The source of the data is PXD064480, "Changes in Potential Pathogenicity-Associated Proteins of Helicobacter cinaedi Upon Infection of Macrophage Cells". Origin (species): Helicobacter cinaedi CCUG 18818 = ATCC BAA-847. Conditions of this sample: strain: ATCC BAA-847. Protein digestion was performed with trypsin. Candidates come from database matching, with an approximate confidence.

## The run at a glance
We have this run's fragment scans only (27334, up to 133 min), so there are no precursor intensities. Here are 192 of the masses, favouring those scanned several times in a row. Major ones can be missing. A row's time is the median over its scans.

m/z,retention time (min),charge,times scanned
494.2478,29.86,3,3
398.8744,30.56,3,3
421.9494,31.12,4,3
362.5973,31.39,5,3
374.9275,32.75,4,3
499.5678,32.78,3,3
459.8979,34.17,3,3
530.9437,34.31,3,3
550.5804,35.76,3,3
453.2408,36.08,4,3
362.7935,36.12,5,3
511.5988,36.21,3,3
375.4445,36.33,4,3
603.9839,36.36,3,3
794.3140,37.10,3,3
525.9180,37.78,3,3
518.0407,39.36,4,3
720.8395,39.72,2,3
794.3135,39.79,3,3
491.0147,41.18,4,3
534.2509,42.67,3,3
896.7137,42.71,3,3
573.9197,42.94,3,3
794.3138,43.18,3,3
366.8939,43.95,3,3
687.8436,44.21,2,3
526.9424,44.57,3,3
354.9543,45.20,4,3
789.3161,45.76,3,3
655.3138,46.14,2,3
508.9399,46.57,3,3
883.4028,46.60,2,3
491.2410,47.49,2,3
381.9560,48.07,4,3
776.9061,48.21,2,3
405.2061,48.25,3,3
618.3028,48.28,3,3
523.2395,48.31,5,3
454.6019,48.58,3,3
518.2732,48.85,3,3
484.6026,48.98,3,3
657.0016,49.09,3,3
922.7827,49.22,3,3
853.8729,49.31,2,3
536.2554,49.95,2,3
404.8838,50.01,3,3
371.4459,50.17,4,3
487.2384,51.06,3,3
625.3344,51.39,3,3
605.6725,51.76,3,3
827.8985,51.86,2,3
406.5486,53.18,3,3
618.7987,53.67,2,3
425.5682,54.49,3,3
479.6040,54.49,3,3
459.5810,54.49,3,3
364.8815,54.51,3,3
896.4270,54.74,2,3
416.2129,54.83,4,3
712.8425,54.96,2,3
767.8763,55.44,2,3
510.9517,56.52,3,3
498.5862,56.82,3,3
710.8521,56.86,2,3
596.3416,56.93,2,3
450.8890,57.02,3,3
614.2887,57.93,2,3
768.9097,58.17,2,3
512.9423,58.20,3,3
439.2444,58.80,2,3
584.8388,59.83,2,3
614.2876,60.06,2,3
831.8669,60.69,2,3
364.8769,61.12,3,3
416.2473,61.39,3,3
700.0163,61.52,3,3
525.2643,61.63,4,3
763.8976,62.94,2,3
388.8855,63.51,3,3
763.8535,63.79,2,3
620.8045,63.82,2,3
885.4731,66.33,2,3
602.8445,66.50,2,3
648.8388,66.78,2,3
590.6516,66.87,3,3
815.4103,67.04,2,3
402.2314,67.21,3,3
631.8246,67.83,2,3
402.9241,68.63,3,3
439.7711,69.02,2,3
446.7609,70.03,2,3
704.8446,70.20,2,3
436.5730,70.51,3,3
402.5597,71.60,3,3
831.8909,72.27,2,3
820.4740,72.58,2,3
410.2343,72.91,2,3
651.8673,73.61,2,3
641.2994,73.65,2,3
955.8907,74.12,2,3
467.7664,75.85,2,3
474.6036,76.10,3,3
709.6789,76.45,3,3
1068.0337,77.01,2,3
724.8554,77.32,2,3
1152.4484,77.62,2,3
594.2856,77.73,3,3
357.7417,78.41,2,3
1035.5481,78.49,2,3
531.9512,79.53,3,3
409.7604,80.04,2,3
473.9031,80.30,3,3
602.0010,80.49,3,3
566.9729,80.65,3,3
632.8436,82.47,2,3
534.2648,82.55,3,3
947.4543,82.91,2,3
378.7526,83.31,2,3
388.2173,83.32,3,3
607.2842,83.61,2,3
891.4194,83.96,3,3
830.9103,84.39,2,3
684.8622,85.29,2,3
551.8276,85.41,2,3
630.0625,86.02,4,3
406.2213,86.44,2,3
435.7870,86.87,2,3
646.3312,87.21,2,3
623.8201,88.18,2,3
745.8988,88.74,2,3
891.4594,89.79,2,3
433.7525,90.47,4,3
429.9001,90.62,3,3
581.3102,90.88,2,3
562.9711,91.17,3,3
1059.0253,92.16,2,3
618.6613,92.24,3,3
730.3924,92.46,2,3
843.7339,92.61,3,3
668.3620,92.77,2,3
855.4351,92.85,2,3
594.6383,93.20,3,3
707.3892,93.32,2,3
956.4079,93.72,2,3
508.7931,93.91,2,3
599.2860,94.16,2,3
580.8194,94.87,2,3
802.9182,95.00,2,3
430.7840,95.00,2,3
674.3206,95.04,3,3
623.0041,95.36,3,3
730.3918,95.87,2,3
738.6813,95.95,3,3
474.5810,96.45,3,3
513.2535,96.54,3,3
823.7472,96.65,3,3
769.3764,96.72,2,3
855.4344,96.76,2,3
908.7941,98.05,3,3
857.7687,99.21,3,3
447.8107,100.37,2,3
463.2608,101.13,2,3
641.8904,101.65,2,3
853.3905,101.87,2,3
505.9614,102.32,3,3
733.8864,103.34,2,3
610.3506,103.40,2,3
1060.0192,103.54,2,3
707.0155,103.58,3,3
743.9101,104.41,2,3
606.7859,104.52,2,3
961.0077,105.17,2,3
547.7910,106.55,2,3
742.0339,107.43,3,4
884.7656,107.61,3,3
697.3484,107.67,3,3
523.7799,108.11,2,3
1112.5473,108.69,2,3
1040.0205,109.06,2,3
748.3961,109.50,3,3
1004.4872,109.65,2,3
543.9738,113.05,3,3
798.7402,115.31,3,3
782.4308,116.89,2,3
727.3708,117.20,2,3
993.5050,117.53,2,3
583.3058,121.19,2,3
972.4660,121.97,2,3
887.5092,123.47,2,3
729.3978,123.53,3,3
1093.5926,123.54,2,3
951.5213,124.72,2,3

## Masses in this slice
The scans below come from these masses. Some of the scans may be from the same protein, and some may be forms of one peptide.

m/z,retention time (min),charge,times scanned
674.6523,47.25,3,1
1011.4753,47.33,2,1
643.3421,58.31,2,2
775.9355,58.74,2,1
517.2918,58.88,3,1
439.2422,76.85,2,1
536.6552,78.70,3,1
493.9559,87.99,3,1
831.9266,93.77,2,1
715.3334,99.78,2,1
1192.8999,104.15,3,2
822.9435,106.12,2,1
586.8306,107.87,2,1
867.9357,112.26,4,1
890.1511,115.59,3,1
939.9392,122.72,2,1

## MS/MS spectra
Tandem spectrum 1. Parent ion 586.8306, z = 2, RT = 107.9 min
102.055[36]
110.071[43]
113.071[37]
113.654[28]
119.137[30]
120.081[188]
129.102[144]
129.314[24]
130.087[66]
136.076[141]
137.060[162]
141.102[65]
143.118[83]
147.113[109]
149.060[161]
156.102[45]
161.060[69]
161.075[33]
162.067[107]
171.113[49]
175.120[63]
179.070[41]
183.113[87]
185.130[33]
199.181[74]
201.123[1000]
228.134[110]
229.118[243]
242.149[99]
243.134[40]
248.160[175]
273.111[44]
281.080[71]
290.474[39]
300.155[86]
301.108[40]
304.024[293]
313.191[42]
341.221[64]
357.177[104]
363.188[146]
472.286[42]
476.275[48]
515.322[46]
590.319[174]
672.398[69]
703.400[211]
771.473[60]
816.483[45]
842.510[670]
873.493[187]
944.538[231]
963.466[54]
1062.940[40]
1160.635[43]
Assigned peaks: y1-H2O 129.102, y1-NH3 130.087, GI-CO internal 143.118, y1 147.113, GI internal 171.113, IA internal 185.130, a2 201.123, LN internal 228.134, b2 229.118, IAG internal 242.149, y2 248.160, b3 300.155, ILN internal 341.221, b4 357.177, y3 363.188, y4 476.275, y5 590.319, y6 703.400, y7 816.483, y9 944.538
Candidates, best first:
  DIAGILNIDTK (firm)
From: Transcriptional regulator (HCBAA847_0952, A0AAI8QGX1)

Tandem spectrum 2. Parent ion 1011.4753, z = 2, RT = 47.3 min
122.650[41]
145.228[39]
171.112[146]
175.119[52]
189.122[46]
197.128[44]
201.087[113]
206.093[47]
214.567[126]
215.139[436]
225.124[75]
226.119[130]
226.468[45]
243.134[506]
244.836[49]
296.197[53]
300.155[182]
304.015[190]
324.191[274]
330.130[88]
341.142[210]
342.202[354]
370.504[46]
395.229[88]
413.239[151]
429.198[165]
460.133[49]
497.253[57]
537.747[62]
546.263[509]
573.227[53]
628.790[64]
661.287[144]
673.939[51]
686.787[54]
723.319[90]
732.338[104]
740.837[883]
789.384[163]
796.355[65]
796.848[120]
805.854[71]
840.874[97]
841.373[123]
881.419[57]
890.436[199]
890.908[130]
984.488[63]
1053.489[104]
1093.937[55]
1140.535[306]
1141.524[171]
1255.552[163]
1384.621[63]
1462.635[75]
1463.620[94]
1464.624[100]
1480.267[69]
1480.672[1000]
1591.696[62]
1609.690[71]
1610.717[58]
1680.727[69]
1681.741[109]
Assigned peaks: VA internal 171.112, y1 175.119, AE internal 201.087, a2 215.139, b2-H2O 225.124, PQ internal 226.119, b2 243.134, VAE internal 300.155, b3-H2O 324.191, b3 342.202, b4-H2O 395.229, b4 413.239, y4 546.263, y5 661.287, y12 2+ 740.837, y6 789.384, y13-H2O 2+ 796.355, y13-NH3 2+ 796.848, y14 2+ 840.874, y14 2+ isotope 841.373, y7 890.436, y8 1053.489, y9 1140.535, y10 1255.552, y12-H2O 1462.635, y12-NH3 1463.620, y12-NH3 isotope 1464.624, y12 1480.672, y13-H2O 1591.696, y13 1609.690, y14 1680.727, y14 isotope 1681.741
Candidates, best first:
  EIVAEPQDSYTKDNQER (firm)
From: Arylsulfatase (HCCG_01867, A0ABN0BCU6)

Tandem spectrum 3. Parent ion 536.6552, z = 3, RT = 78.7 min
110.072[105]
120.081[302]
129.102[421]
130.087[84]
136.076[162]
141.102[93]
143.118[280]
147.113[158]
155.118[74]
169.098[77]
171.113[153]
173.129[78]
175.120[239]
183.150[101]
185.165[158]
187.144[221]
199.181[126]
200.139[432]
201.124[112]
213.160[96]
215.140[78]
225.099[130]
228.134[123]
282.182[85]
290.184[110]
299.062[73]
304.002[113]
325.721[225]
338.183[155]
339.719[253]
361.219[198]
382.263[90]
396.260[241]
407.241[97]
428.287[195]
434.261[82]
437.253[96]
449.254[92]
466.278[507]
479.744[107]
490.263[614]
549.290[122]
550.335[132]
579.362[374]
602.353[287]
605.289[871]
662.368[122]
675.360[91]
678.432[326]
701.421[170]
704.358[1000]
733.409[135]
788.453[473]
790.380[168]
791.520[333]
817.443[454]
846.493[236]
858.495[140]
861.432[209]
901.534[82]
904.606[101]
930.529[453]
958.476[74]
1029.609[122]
Assigned peaks: H immonium 110.072, IS-CO internal 173.129, y1 175.120, IV-CO internal 185.165, IS internal 201.124, IV internal 213.160, SH internal 225.099, b5 2+ 290.184, ISH internal 338.183, b6 2+ 339.719, y3 361.219, b7 2+ 396.260, SHIV internal 437.253, b4-NH3 449.254, b4 466.278, y4 490.263, b5 579.362, y5 605.289, b6 678.432, y6 704.358, b7 791.520, y7 817.443, b8 904.606, y8 930.529
Candidates, best first:
  KISHIVLIVDESVR (firm)
From: Arylsulfatase (HCCG_01867, A0ABN0BCU6)
Likely interfering peptide: GLISVSSPIAK [z=2] - y1 147.113, b2 171.113, y4 428.287, y6 602.353, y7 701.421, y8 788.453, y9 901.534

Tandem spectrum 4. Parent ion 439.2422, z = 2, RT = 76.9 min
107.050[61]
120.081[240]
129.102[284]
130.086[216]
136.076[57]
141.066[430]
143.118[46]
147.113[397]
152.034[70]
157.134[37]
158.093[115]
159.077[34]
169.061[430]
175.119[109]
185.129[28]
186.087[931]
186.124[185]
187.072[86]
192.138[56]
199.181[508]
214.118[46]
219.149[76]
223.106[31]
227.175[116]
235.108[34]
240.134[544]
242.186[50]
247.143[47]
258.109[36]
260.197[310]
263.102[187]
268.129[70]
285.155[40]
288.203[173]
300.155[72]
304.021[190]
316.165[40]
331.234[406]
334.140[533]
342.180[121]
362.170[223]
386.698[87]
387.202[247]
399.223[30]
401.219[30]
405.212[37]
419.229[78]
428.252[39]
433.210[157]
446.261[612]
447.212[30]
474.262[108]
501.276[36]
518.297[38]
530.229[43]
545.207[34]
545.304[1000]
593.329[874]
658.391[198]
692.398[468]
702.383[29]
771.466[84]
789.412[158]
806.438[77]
Assigned peaks: F immonium 120.081, y1-H2O 129.102, y1-NH3 130.086, y1 147.113, AL-CO internal 157.134, a2 158.093, DA-CO internal 159.077, b2-NH3 169.061, AL internal 185.129, b2 186.087, NV-CO internal 186.124, DA internal 187.072, NV internal 214.118, VF-CO internal 219.149, FD-CO internal 235.108, y2-H2O 242.186, VF internal 247.143, y2 260.197, FD internal 263.102, b3-NH3 268.129, b3 285.155, DAL internal 300.155, y3 331.234, FDA internal 334.140, VFD internal 362.170, y4-H2O 428.252, VFDA internal 433.210, y4 446.261, b5-NH3 530.229, y5 593.329, y6 692.398, y7-NH3 789.412, y7 806.438
Candidates, best first:
  ANVFDALK (firm)
From: Arylsulfatase (HCCG_01867, A0ABN0BCU6)

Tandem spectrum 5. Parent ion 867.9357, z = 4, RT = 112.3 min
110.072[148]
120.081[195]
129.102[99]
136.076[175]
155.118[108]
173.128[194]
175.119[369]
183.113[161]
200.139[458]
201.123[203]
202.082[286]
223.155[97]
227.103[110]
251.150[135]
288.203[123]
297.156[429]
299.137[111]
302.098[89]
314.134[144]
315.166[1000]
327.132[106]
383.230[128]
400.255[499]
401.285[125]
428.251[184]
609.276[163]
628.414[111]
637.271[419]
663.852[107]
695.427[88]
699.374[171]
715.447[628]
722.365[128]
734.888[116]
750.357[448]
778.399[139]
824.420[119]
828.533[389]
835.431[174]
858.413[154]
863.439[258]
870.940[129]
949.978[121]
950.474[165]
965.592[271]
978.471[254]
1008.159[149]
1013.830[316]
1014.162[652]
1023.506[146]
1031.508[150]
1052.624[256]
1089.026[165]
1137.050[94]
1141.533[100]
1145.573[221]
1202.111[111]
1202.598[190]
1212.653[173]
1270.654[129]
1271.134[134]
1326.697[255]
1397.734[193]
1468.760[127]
Assigned peaks: H immonium 110.072, Y immonium 136.076, a2 173.128, y1 175.119, b2-H2O 183.113, b2 201.123, SN internal 202.082, HI-CO internal 223.155, PE internal 227.103, HI internal 251.150, y2 288.203, b3-H2O 297.156, PES internal 314.134, b3 315.166, a4 400.255, y3 401.285, b4 428.251, y5 628.414, PESWH internal 637.271, y11 2+ 663.852, y12 2+ 699.374, y6 715.447, y13 2+ 734.888, PESWHI internal 750.357, y14 2+ 778.399, y7 828.533, y15 2+ 835.431, y16 2+ 870.940, y18 2+ 949.978, y18 2+ isotope 950.474, y8 965.592, y27 3+ 1013.830, y27 3+ isotope 1014.162, y19 2+ 1031.508, y9 1052.624, y20 2+ 1089.026, y21-NH3 2+ 1137.050, y21 2+ 1145.573, y22 2+ 1202.111, y10 1212.653, y11 1326.697, y12 1397.734, y13 1468.760
Candidates, best first:
  LSNIPESWHIIDYGTANSAANC(cam)SHISNIILR selected as M+2 (firm)
From: Arylsulfatase (HCCG_01867, A0ABN0BCU6)

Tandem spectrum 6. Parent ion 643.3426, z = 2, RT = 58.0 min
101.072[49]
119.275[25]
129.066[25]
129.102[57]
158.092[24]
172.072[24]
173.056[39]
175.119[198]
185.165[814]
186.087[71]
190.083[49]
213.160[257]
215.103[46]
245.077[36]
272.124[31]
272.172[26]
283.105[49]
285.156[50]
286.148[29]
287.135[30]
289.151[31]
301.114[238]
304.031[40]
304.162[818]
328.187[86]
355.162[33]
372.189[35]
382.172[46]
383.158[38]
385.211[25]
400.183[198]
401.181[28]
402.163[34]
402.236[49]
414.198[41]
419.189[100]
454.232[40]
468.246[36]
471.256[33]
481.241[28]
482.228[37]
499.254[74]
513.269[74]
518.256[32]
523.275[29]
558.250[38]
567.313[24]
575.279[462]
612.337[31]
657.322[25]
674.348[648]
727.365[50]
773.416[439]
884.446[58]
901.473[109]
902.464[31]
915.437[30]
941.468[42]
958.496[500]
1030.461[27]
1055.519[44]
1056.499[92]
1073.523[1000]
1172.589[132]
Assigned peaks: -
Candidates, best first: no reliable match

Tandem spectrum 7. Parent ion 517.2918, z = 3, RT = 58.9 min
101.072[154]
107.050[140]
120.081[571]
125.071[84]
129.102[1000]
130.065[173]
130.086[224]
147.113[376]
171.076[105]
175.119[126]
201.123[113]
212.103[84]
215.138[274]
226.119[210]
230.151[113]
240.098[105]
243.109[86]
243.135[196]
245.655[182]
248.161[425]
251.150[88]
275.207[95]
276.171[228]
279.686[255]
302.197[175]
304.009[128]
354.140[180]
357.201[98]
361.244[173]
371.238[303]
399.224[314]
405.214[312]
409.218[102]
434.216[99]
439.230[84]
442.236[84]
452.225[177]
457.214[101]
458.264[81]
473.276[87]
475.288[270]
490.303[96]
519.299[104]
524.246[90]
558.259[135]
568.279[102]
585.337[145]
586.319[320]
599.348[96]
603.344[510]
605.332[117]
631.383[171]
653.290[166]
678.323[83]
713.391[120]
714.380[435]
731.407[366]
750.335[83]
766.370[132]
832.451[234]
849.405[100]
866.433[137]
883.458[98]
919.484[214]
Assigned peaks: Q immonium 101.072, F immonium 120.081, y1-H2O 129.102, y1-NH3 130.086, y1 147.113, LS internal 201.123, LT internal 215.138, y2-H2O 230.151, QN internal 243.109, EI internal 243.135, y2 248.161, b2 276.171, y6-H2O 2+ 357.201, y3 361.244, b3 405.214, y4-NH3 458.264, y4 475.288, y5-H2O 585.337, y5-NH3 586.319, y5 603.344, b5 631.383, y6-H2O 713.391, y6-NH3 714.380, y6 731.407, y7 832.451, y8 919.484
Candidates, best first:
  FKEILSTQQNLTK (firm)
From: Transcriptional regulator (HCBAA847_0952, A0AAI8QGX1)

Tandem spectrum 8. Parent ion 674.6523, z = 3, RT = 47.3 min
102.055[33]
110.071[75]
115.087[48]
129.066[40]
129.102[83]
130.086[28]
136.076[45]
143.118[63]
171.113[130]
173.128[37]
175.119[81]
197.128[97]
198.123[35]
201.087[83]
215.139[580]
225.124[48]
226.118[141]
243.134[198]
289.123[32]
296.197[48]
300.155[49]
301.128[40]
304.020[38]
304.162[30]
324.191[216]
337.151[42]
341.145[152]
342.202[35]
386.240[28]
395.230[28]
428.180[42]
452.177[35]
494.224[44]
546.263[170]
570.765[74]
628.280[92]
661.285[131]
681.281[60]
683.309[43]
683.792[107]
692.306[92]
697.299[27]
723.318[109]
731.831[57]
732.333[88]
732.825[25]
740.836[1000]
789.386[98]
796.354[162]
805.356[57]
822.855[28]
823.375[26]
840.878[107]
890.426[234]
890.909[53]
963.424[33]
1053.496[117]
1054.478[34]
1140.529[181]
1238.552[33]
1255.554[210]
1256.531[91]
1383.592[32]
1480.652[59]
The same neutral mass as scan 2, at another charge and at about the same time. Shared peaks include scan 2's y6, y7, y8, y9, y10, y12, y12 2+ and y14 2+.
Assigned peaks: a1 102.055, Y immonium 136.076, VA-CO internal 143.118, VA internal 171.113, y1 175.119, PQ-CO internal 198.123, AE internal 201.087, a2 215.139, b2-H2O 225.124, PQ internal 226.118, b2 243.134, VAE internal 300.155, y2 304.162, b3-H2O 324.191, PQD internal 341.145, b3 342.202, b4-H2O 395.230, PQDS internal 428.180, y4 546.263, y9 2+ 570.765, y10 2+ 628.280, y5 661.285, y11-H2O 2+ 683.309, y11-NH3 2+ 683.792, y11 2+ 692.306, y12-H2O 2+ 731.831, y12-H2O 2+ isotope 732.333, y12 2+ 740.836, y6 789.386, y13-H2O 2+ 796.354, y13 2+ 805.356, y14 2+ 840.878, y7 890.426, y8 1053.496, y9 1140.529, y10 1255.554, y12 1480.652
Candidates, best first:
  EIVAEPQDSYTKDNQER (firm)
From: Arylsulfatase (HCCG_01867, A0ABN0BCU6)

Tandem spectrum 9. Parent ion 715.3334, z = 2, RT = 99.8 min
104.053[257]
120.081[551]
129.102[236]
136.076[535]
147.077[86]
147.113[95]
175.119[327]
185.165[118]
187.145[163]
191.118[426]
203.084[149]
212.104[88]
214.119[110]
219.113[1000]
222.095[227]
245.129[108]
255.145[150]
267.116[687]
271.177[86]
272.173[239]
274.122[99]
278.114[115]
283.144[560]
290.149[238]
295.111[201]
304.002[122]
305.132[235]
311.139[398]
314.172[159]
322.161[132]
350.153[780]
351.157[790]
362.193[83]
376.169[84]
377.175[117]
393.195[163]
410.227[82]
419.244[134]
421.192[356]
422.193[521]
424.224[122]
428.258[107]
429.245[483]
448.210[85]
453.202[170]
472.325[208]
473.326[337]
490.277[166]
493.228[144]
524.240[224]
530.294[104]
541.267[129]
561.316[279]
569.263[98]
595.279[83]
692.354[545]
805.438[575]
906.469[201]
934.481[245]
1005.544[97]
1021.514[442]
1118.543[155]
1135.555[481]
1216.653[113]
Assigned peaks: M immonium 104.053, F immonium 120.081, Y immonium 136.076, y1 175.119, y2-NH3 255.145, a2 267.116, y2 272.173, MAA internal 274.122, AAF internal 290.149, b2 295.111, y3 419.244, MAAF internal 421.192, y4 490.277, y5 561.316, y6 692.354, y7 805.438, y8 934.481, y9 1021.514, y10 1135.555
Candidates, best first:
  MYNSEIMAAFPR (firm)
From: Arylsulfatase (HCCG_01867, A0ABN0BCU6)
Likely interfering peptide: FYLVNVYTPNAK [z=2] - y1 147.113, b2 311.139, b3 424.224, y4 429.245, y5 530.294, y8 906.469

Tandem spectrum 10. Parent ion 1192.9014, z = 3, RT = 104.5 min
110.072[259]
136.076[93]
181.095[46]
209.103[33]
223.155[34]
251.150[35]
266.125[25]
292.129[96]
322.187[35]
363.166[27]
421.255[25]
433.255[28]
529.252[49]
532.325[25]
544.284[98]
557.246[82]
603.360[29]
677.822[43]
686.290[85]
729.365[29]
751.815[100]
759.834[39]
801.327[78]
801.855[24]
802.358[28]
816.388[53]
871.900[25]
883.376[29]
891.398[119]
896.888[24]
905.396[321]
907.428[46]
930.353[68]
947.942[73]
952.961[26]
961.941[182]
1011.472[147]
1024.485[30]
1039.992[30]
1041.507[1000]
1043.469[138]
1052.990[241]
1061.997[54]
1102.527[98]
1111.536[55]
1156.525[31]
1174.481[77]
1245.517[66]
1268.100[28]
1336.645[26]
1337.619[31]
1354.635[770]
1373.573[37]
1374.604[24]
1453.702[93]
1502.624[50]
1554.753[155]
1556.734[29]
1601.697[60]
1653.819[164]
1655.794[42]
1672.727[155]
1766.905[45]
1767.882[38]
Assigned peaks: H immonium 110.072, Y immonium 136.076, AH internal 209.103, HI-CO internal 223.155, HI internal 251.150, AGH internal 266.125, b2 292.129, AHI internal 322.187, b3 363.166, VAHI internal 421.255, a5 529.252, y5 544.284, b5 557.246, y13 2+ 677.822, b6 686.290, y7 729.365, b13 2+ 751.815, y8 816.388, b16-NH3 2+ 896.888, b16 2+ 905.396, b8 930.353, b17 2+ 961.941, b18 2+ 1011.472, y10-NH3 1024.485, y10 1041.507, b19-H2O 2+ 1052.990, b19 2+ 1061.997, b20-H2O 2+ 1102.527, b20 2+ 1111.536, y11 1156.525, b10 1174.481, b11 1245.517, b23 2+ 1268.100, y13-NH3 1337.619, y13 1354.635, b12 1373.573, y14 1453.702, b13 1502.624, y15 1554.753, b14 1601.697, y16 1653.819, b15 1672.727, y17 1766.905
Candidates, best first:
  YQAGHEDEIMAQEVAHIVTVPTDPQSGQPSGQR selected as M+1 (good)
From: Secreted protein (hcp, A0AAI8MNA1)

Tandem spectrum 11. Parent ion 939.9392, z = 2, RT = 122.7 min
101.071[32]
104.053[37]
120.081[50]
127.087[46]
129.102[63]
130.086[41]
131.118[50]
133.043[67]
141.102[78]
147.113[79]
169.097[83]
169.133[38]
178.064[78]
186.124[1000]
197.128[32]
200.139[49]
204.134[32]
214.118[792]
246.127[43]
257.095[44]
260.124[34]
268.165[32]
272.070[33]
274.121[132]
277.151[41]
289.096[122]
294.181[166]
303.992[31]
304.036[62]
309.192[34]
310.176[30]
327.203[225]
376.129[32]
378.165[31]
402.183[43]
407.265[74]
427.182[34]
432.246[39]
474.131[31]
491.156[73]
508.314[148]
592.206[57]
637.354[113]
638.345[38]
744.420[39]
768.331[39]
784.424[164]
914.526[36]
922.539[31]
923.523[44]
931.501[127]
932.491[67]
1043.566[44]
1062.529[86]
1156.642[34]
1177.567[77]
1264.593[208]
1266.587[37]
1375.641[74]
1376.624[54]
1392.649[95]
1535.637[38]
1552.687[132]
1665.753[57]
Assigned peaks: Q immonium 101.071, M immonium 104.053, F immonium 120.081, y1-H2O 129.102, y1-NH3 130.086, C(cam) immonium 133.043, y1 147.113, a2 186.124, b2 214.118, IC(cam)-CO internal 246.127, IC(cam) internal 274.121, y2-NH3 277.151, C(cam)Q internal 289.096, y2 294.181, b3-H2O 309.192, b3-NH3 310.176, b3 327.203, C(cam)QS internal 376.129, FET internal 378.165, IC(cam)Q internal 402.183, y3 407.265, C(cam)QSD internal 491.156, y4 508.314, y5 637.354, y12-NH3 2+ 768.331, y6 784.424, y7 931.501, y8 1062.529, y9 1177.567, y10 1264.593, y11 1392.649, y12 1552.687, y13 1665.753
Candidates, best first:
  NVIC(cam)QSDMFFETLFK (firm)
From: Arylsulfatase (HCCG_01867, A0ABN0BCU6)
Likely interfering peptide: GGMSMGAMLEGLAQIDIGK [z=2] - y2 204.134, y4 432.246, y7 744.420, y9 914.526, y10 1043.566

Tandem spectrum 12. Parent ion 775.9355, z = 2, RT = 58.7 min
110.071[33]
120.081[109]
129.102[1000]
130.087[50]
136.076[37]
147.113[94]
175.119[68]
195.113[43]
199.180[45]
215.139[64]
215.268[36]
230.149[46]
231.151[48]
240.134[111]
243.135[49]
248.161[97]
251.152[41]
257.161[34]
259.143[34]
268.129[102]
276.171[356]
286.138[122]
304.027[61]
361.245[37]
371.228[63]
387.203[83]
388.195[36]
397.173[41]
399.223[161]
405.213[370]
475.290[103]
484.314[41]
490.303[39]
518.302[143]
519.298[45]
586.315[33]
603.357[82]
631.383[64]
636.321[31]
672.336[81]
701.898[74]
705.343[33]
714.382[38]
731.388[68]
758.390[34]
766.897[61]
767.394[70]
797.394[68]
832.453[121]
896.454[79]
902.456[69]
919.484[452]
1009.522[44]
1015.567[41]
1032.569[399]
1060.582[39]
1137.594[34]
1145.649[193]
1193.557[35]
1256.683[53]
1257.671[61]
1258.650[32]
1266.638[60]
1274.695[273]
Assigned peaks: F immonium 120.081, y1-H2O 129.102, y1-NH3 130.087, y1 147.113, LT internal 215.139, y2-H2O 230.149, EI internal 243.135, y2 248.161, b2-NH3 259.143, b2 276.171, y3 361.245, KEI internal 371.228, b3-H2O 387.203, b3 405.213, y4 475.290, KEIL internal 484.314, a4 490.303, b4 518.302, y5-NH3 586.315, b5 631.383, y12 2+ 701.898, y6-NH3 714.382, y7 832.453, y8-NH3 902.456, y8 919.484, y9 1032.569, y10 1145.649, y11-H2O 1256.683, y11-NH3 1257.671, y11 1274.695
Candidates, best first:
  FKEILSTQQNLTK selected as M+1 (firm)
From: Transcriptional regulator (HCBAA847_0952, A0AAI8QGX1)

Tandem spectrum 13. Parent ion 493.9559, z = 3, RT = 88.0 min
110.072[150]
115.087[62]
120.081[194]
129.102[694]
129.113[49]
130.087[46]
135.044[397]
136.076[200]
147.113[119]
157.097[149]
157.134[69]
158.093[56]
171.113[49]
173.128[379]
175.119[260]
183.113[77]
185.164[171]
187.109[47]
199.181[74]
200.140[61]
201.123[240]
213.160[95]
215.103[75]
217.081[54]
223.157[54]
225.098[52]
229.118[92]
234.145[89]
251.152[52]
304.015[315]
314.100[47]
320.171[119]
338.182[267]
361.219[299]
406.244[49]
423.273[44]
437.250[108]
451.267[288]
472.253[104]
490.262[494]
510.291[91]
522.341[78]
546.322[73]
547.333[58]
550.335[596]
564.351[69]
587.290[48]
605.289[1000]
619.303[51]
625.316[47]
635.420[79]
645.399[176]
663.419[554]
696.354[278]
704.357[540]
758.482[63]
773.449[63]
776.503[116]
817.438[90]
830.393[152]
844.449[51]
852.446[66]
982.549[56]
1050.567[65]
Relative to scan 3, this peptide measures about 128.10 Da lighter. Shared peaks include that scan's y1, y3, y4, y5, y6 and y7. Moved by the same mass: that scan's b4 to 338.182 (b3 here), b5 to 451.267 (b4 here), b6 to 550.335 (b5 here), b7 to 663.419 (b6 here), b8 to 776.503 (b7 here).
Assigned peaks: H immonium 110.072, R immonium 129.113, y1-NH3 158.093, a2 173.128, y1 175.119, b2-H2O 183.113, IV-CO internal 185.164, SV internal 187.109, b2 201.123, IV internal 213.160, VD internal 215.103, ES internal 217.081, HI-CO internal 223.157, SH internal 225.098, HI internal 251.152, b3-H2O 320.171, b3 338.182, y3 361.219, a4 423.273, SHIV internal 437.250, b4 451.267, y4-H2O 472.253, y4 490.262, a5 522.341, b5 550.335, y5 605.289, a6 635.420, b6 663.419, y6 704.357, b7 776.503, y7 817.438
Candidates, best first:
  ISHIVLIVDESVR (firm)
From: Arylsulfatase (HCCG_01867, A0ABN0BCU6)

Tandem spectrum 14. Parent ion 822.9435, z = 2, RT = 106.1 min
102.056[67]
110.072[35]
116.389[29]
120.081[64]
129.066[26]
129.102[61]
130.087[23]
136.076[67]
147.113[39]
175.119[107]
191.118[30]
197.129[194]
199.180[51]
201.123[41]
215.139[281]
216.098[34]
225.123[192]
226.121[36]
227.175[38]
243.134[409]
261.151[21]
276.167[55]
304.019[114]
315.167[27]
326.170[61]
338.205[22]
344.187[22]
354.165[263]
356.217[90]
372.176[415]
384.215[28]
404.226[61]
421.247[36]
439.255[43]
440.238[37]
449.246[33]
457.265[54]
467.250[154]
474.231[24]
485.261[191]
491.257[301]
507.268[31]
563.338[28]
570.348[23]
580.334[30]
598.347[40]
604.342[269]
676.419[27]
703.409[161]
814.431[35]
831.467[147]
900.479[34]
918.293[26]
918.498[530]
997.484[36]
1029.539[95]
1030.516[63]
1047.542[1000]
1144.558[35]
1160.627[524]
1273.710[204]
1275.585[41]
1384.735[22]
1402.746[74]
Assigned peaks: a1 102.056, y1 175.119, LI-CO internal 199.180, LS internal 201.123, a2 215.139, b2-H2O 225.123, LI internal 227.175, b2 243.134, y2 276.167, SQV internal 315.167, LEL-H2O internal 338.205, b3-H2O 354.165, LEL internal 356.217, b3 372.176, y3 404.226, a4 457.265, b4-H2O 467.250, y4-NH3 474.231, b4 485.261, y4 491.257, a5 570.348, b5-H2O 580.334, b5 598.347, y5 604.342, y6 703.409, y7 831.467, y8 918.498, y9-H2O 1029.539, y9-NH3 1030.516, y9 1047.542, y10 1160.627, y11 1273.710, y12-H2O 1384.735, y12 1402.746
Candidates, best first:
  ELELIESQVLSQTR (firm)
From: Transcriptional regulator (HCBAA847_0952, A0AAI8QGX1)
Likely interfering peptide: GSAGVMFSIDTETGFK [z=2] - y1 147.113, b3 216.098, y9 997.484, y10 1144.558, y11 1275.585

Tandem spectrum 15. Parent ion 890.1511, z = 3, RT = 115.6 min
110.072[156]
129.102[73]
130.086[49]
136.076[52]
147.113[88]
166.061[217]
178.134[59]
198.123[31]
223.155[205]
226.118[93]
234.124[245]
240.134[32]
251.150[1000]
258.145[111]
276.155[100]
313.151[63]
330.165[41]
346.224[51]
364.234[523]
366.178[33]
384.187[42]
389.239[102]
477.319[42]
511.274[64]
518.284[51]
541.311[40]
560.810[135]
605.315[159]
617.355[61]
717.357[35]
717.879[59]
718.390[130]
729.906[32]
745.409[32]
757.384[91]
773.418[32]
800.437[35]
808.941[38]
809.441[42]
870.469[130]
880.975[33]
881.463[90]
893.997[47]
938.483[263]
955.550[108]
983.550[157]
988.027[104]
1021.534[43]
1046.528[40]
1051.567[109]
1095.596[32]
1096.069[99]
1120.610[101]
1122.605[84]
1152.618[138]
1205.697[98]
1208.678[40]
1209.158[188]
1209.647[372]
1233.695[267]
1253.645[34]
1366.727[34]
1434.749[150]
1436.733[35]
Assigned peaks: -
Candidates, best first: no peptide assigned

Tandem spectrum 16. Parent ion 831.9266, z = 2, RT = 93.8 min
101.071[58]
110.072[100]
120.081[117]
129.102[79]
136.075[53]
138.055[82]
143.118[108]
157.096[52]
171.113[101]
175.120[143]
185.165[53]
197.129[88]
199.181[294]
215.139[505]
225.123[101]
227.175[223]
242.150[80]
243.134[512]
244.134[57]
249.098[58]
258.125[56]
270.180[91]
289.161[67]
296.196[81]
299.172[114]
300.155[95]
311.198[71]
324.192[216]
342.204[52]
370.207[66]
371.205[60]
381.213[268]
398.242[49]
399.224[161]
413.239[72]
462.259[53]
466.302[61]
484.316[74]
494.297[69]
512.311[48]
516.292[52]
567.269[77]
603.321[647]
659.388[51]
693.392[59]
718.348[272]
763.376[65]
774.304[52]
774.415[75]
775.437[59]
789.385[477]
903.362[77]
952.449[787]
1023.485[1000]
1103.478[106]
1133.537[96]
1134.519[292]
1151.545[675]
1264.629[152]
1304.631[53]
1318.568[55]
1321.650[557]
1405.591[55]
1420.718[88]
Assigned peaks: Q immonium 101.071, VG-CO internal 129.102, Y immonium 136.075, GL-CO internal 143.118, VG internal 157.096, GL internal 171.113, y1 175.120, a2 215.139, b2-H2O 225.123, LQ internal 242.150, b2 243.134, LVG internal 270.180, y2 289.161, GLQ internal 299.172, b3-H2O 324.192, b3 342.204, GLQA internal 370.207, b4-H2O 381.213, VGLQ internal 398.242, b4 399.224, a5 484.316, b5-H2O 494.297, b5 512.311, y4 516.292, y10-H2O 2+ 567.269, y5 603.321, b7-H2O 693.392, y6 718.348, y7 789.385, y8 952.449, y9 1023.485, y10-H2O 1133.537, y10-NH3 1134.519, y10 1151.545, y11 1264.629, y12-NH3 1304.631, y12 1321.650, y13 1420.718
Candidates, best first:
  ELVGLQAYADSNLNR (firm)
From: Arylsulfatase (HCCG_01867, A0ABN0BCU6)

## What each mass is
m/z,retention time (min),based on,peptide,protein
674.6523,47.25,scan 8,EIVAEPQDSYTKDNQER,Arylsulfatase (A0ABN0BCU6)
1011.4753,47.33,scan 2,EIVAEPQDSYTKDNQER,Arylsulfatase (A0ABN0BCU6)
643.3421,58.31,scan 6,not assigned,-
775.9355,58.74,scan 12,FKEILSTQQNLTK selected as M+1,Transcriptional regulator (A0AAI8QGX1)
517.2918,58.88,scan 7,FKEILSTQQNLTK,Transcriptional regulator (A0AAI8QGX1)
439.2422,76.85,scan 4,ANVFDALK,Arylsulfatase (A0ABN0BCU6)
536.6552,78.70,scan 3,KISHIVLIVDESVR,Arylsulfatase (A0ABN0BCU6)
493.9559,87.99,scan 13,ISHIVLIVDESVR,Arylsulfatase (A0ABN0BCU6)
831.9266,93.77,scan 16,ELVGLQAYADSNLNR,Arylsulfatase (A0ABN0BCU6)
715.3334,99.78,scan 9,MYNSEIMAAFPR,Arylsulfatase (A0ABN0BCU6)
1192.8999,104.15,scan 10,YQAGHEDEIMAQEVAHIVTVPTDPQSGQPSGQR selected as M+1,hcp
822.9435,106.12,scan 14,ELELIESQVLSQTR,Transcriptional regulator (A0AAI8QGX1)
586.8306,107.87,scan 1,DIAGILNIDTK,Transcriptional regulator (A0AAI8QGX1)
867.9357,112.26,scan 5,LSNIPESWHIIDYGTANSAANC(cam)SHISNIILR selected as M+2,Arylsulfatase (A0ABN0BCU6)
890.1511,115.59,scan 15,not assigned,-
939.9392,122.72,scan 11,NVIC(cam)QSDMFFETLFK,Arylsulfatase (A0ABN0BCU6)

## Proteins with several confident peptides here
- Scans 1, 7, 12 and 14: 3 peptides of Transcriptional regulator (HCBAA847_0952, A0AAI8QGX1). These scans cover residues 14-24 and 46-72 of its 94 residues.
- Scans 2, 3, 4, 5, 8, 9, 11, 13 and 16: 8 peptides of Arylsulfatase (HCCG_01867, A0ABN0BCU6). These scans cover residues 110-129, 225-238, 247-277, 375-391, 397-411 and 460-474 of its 532 residues.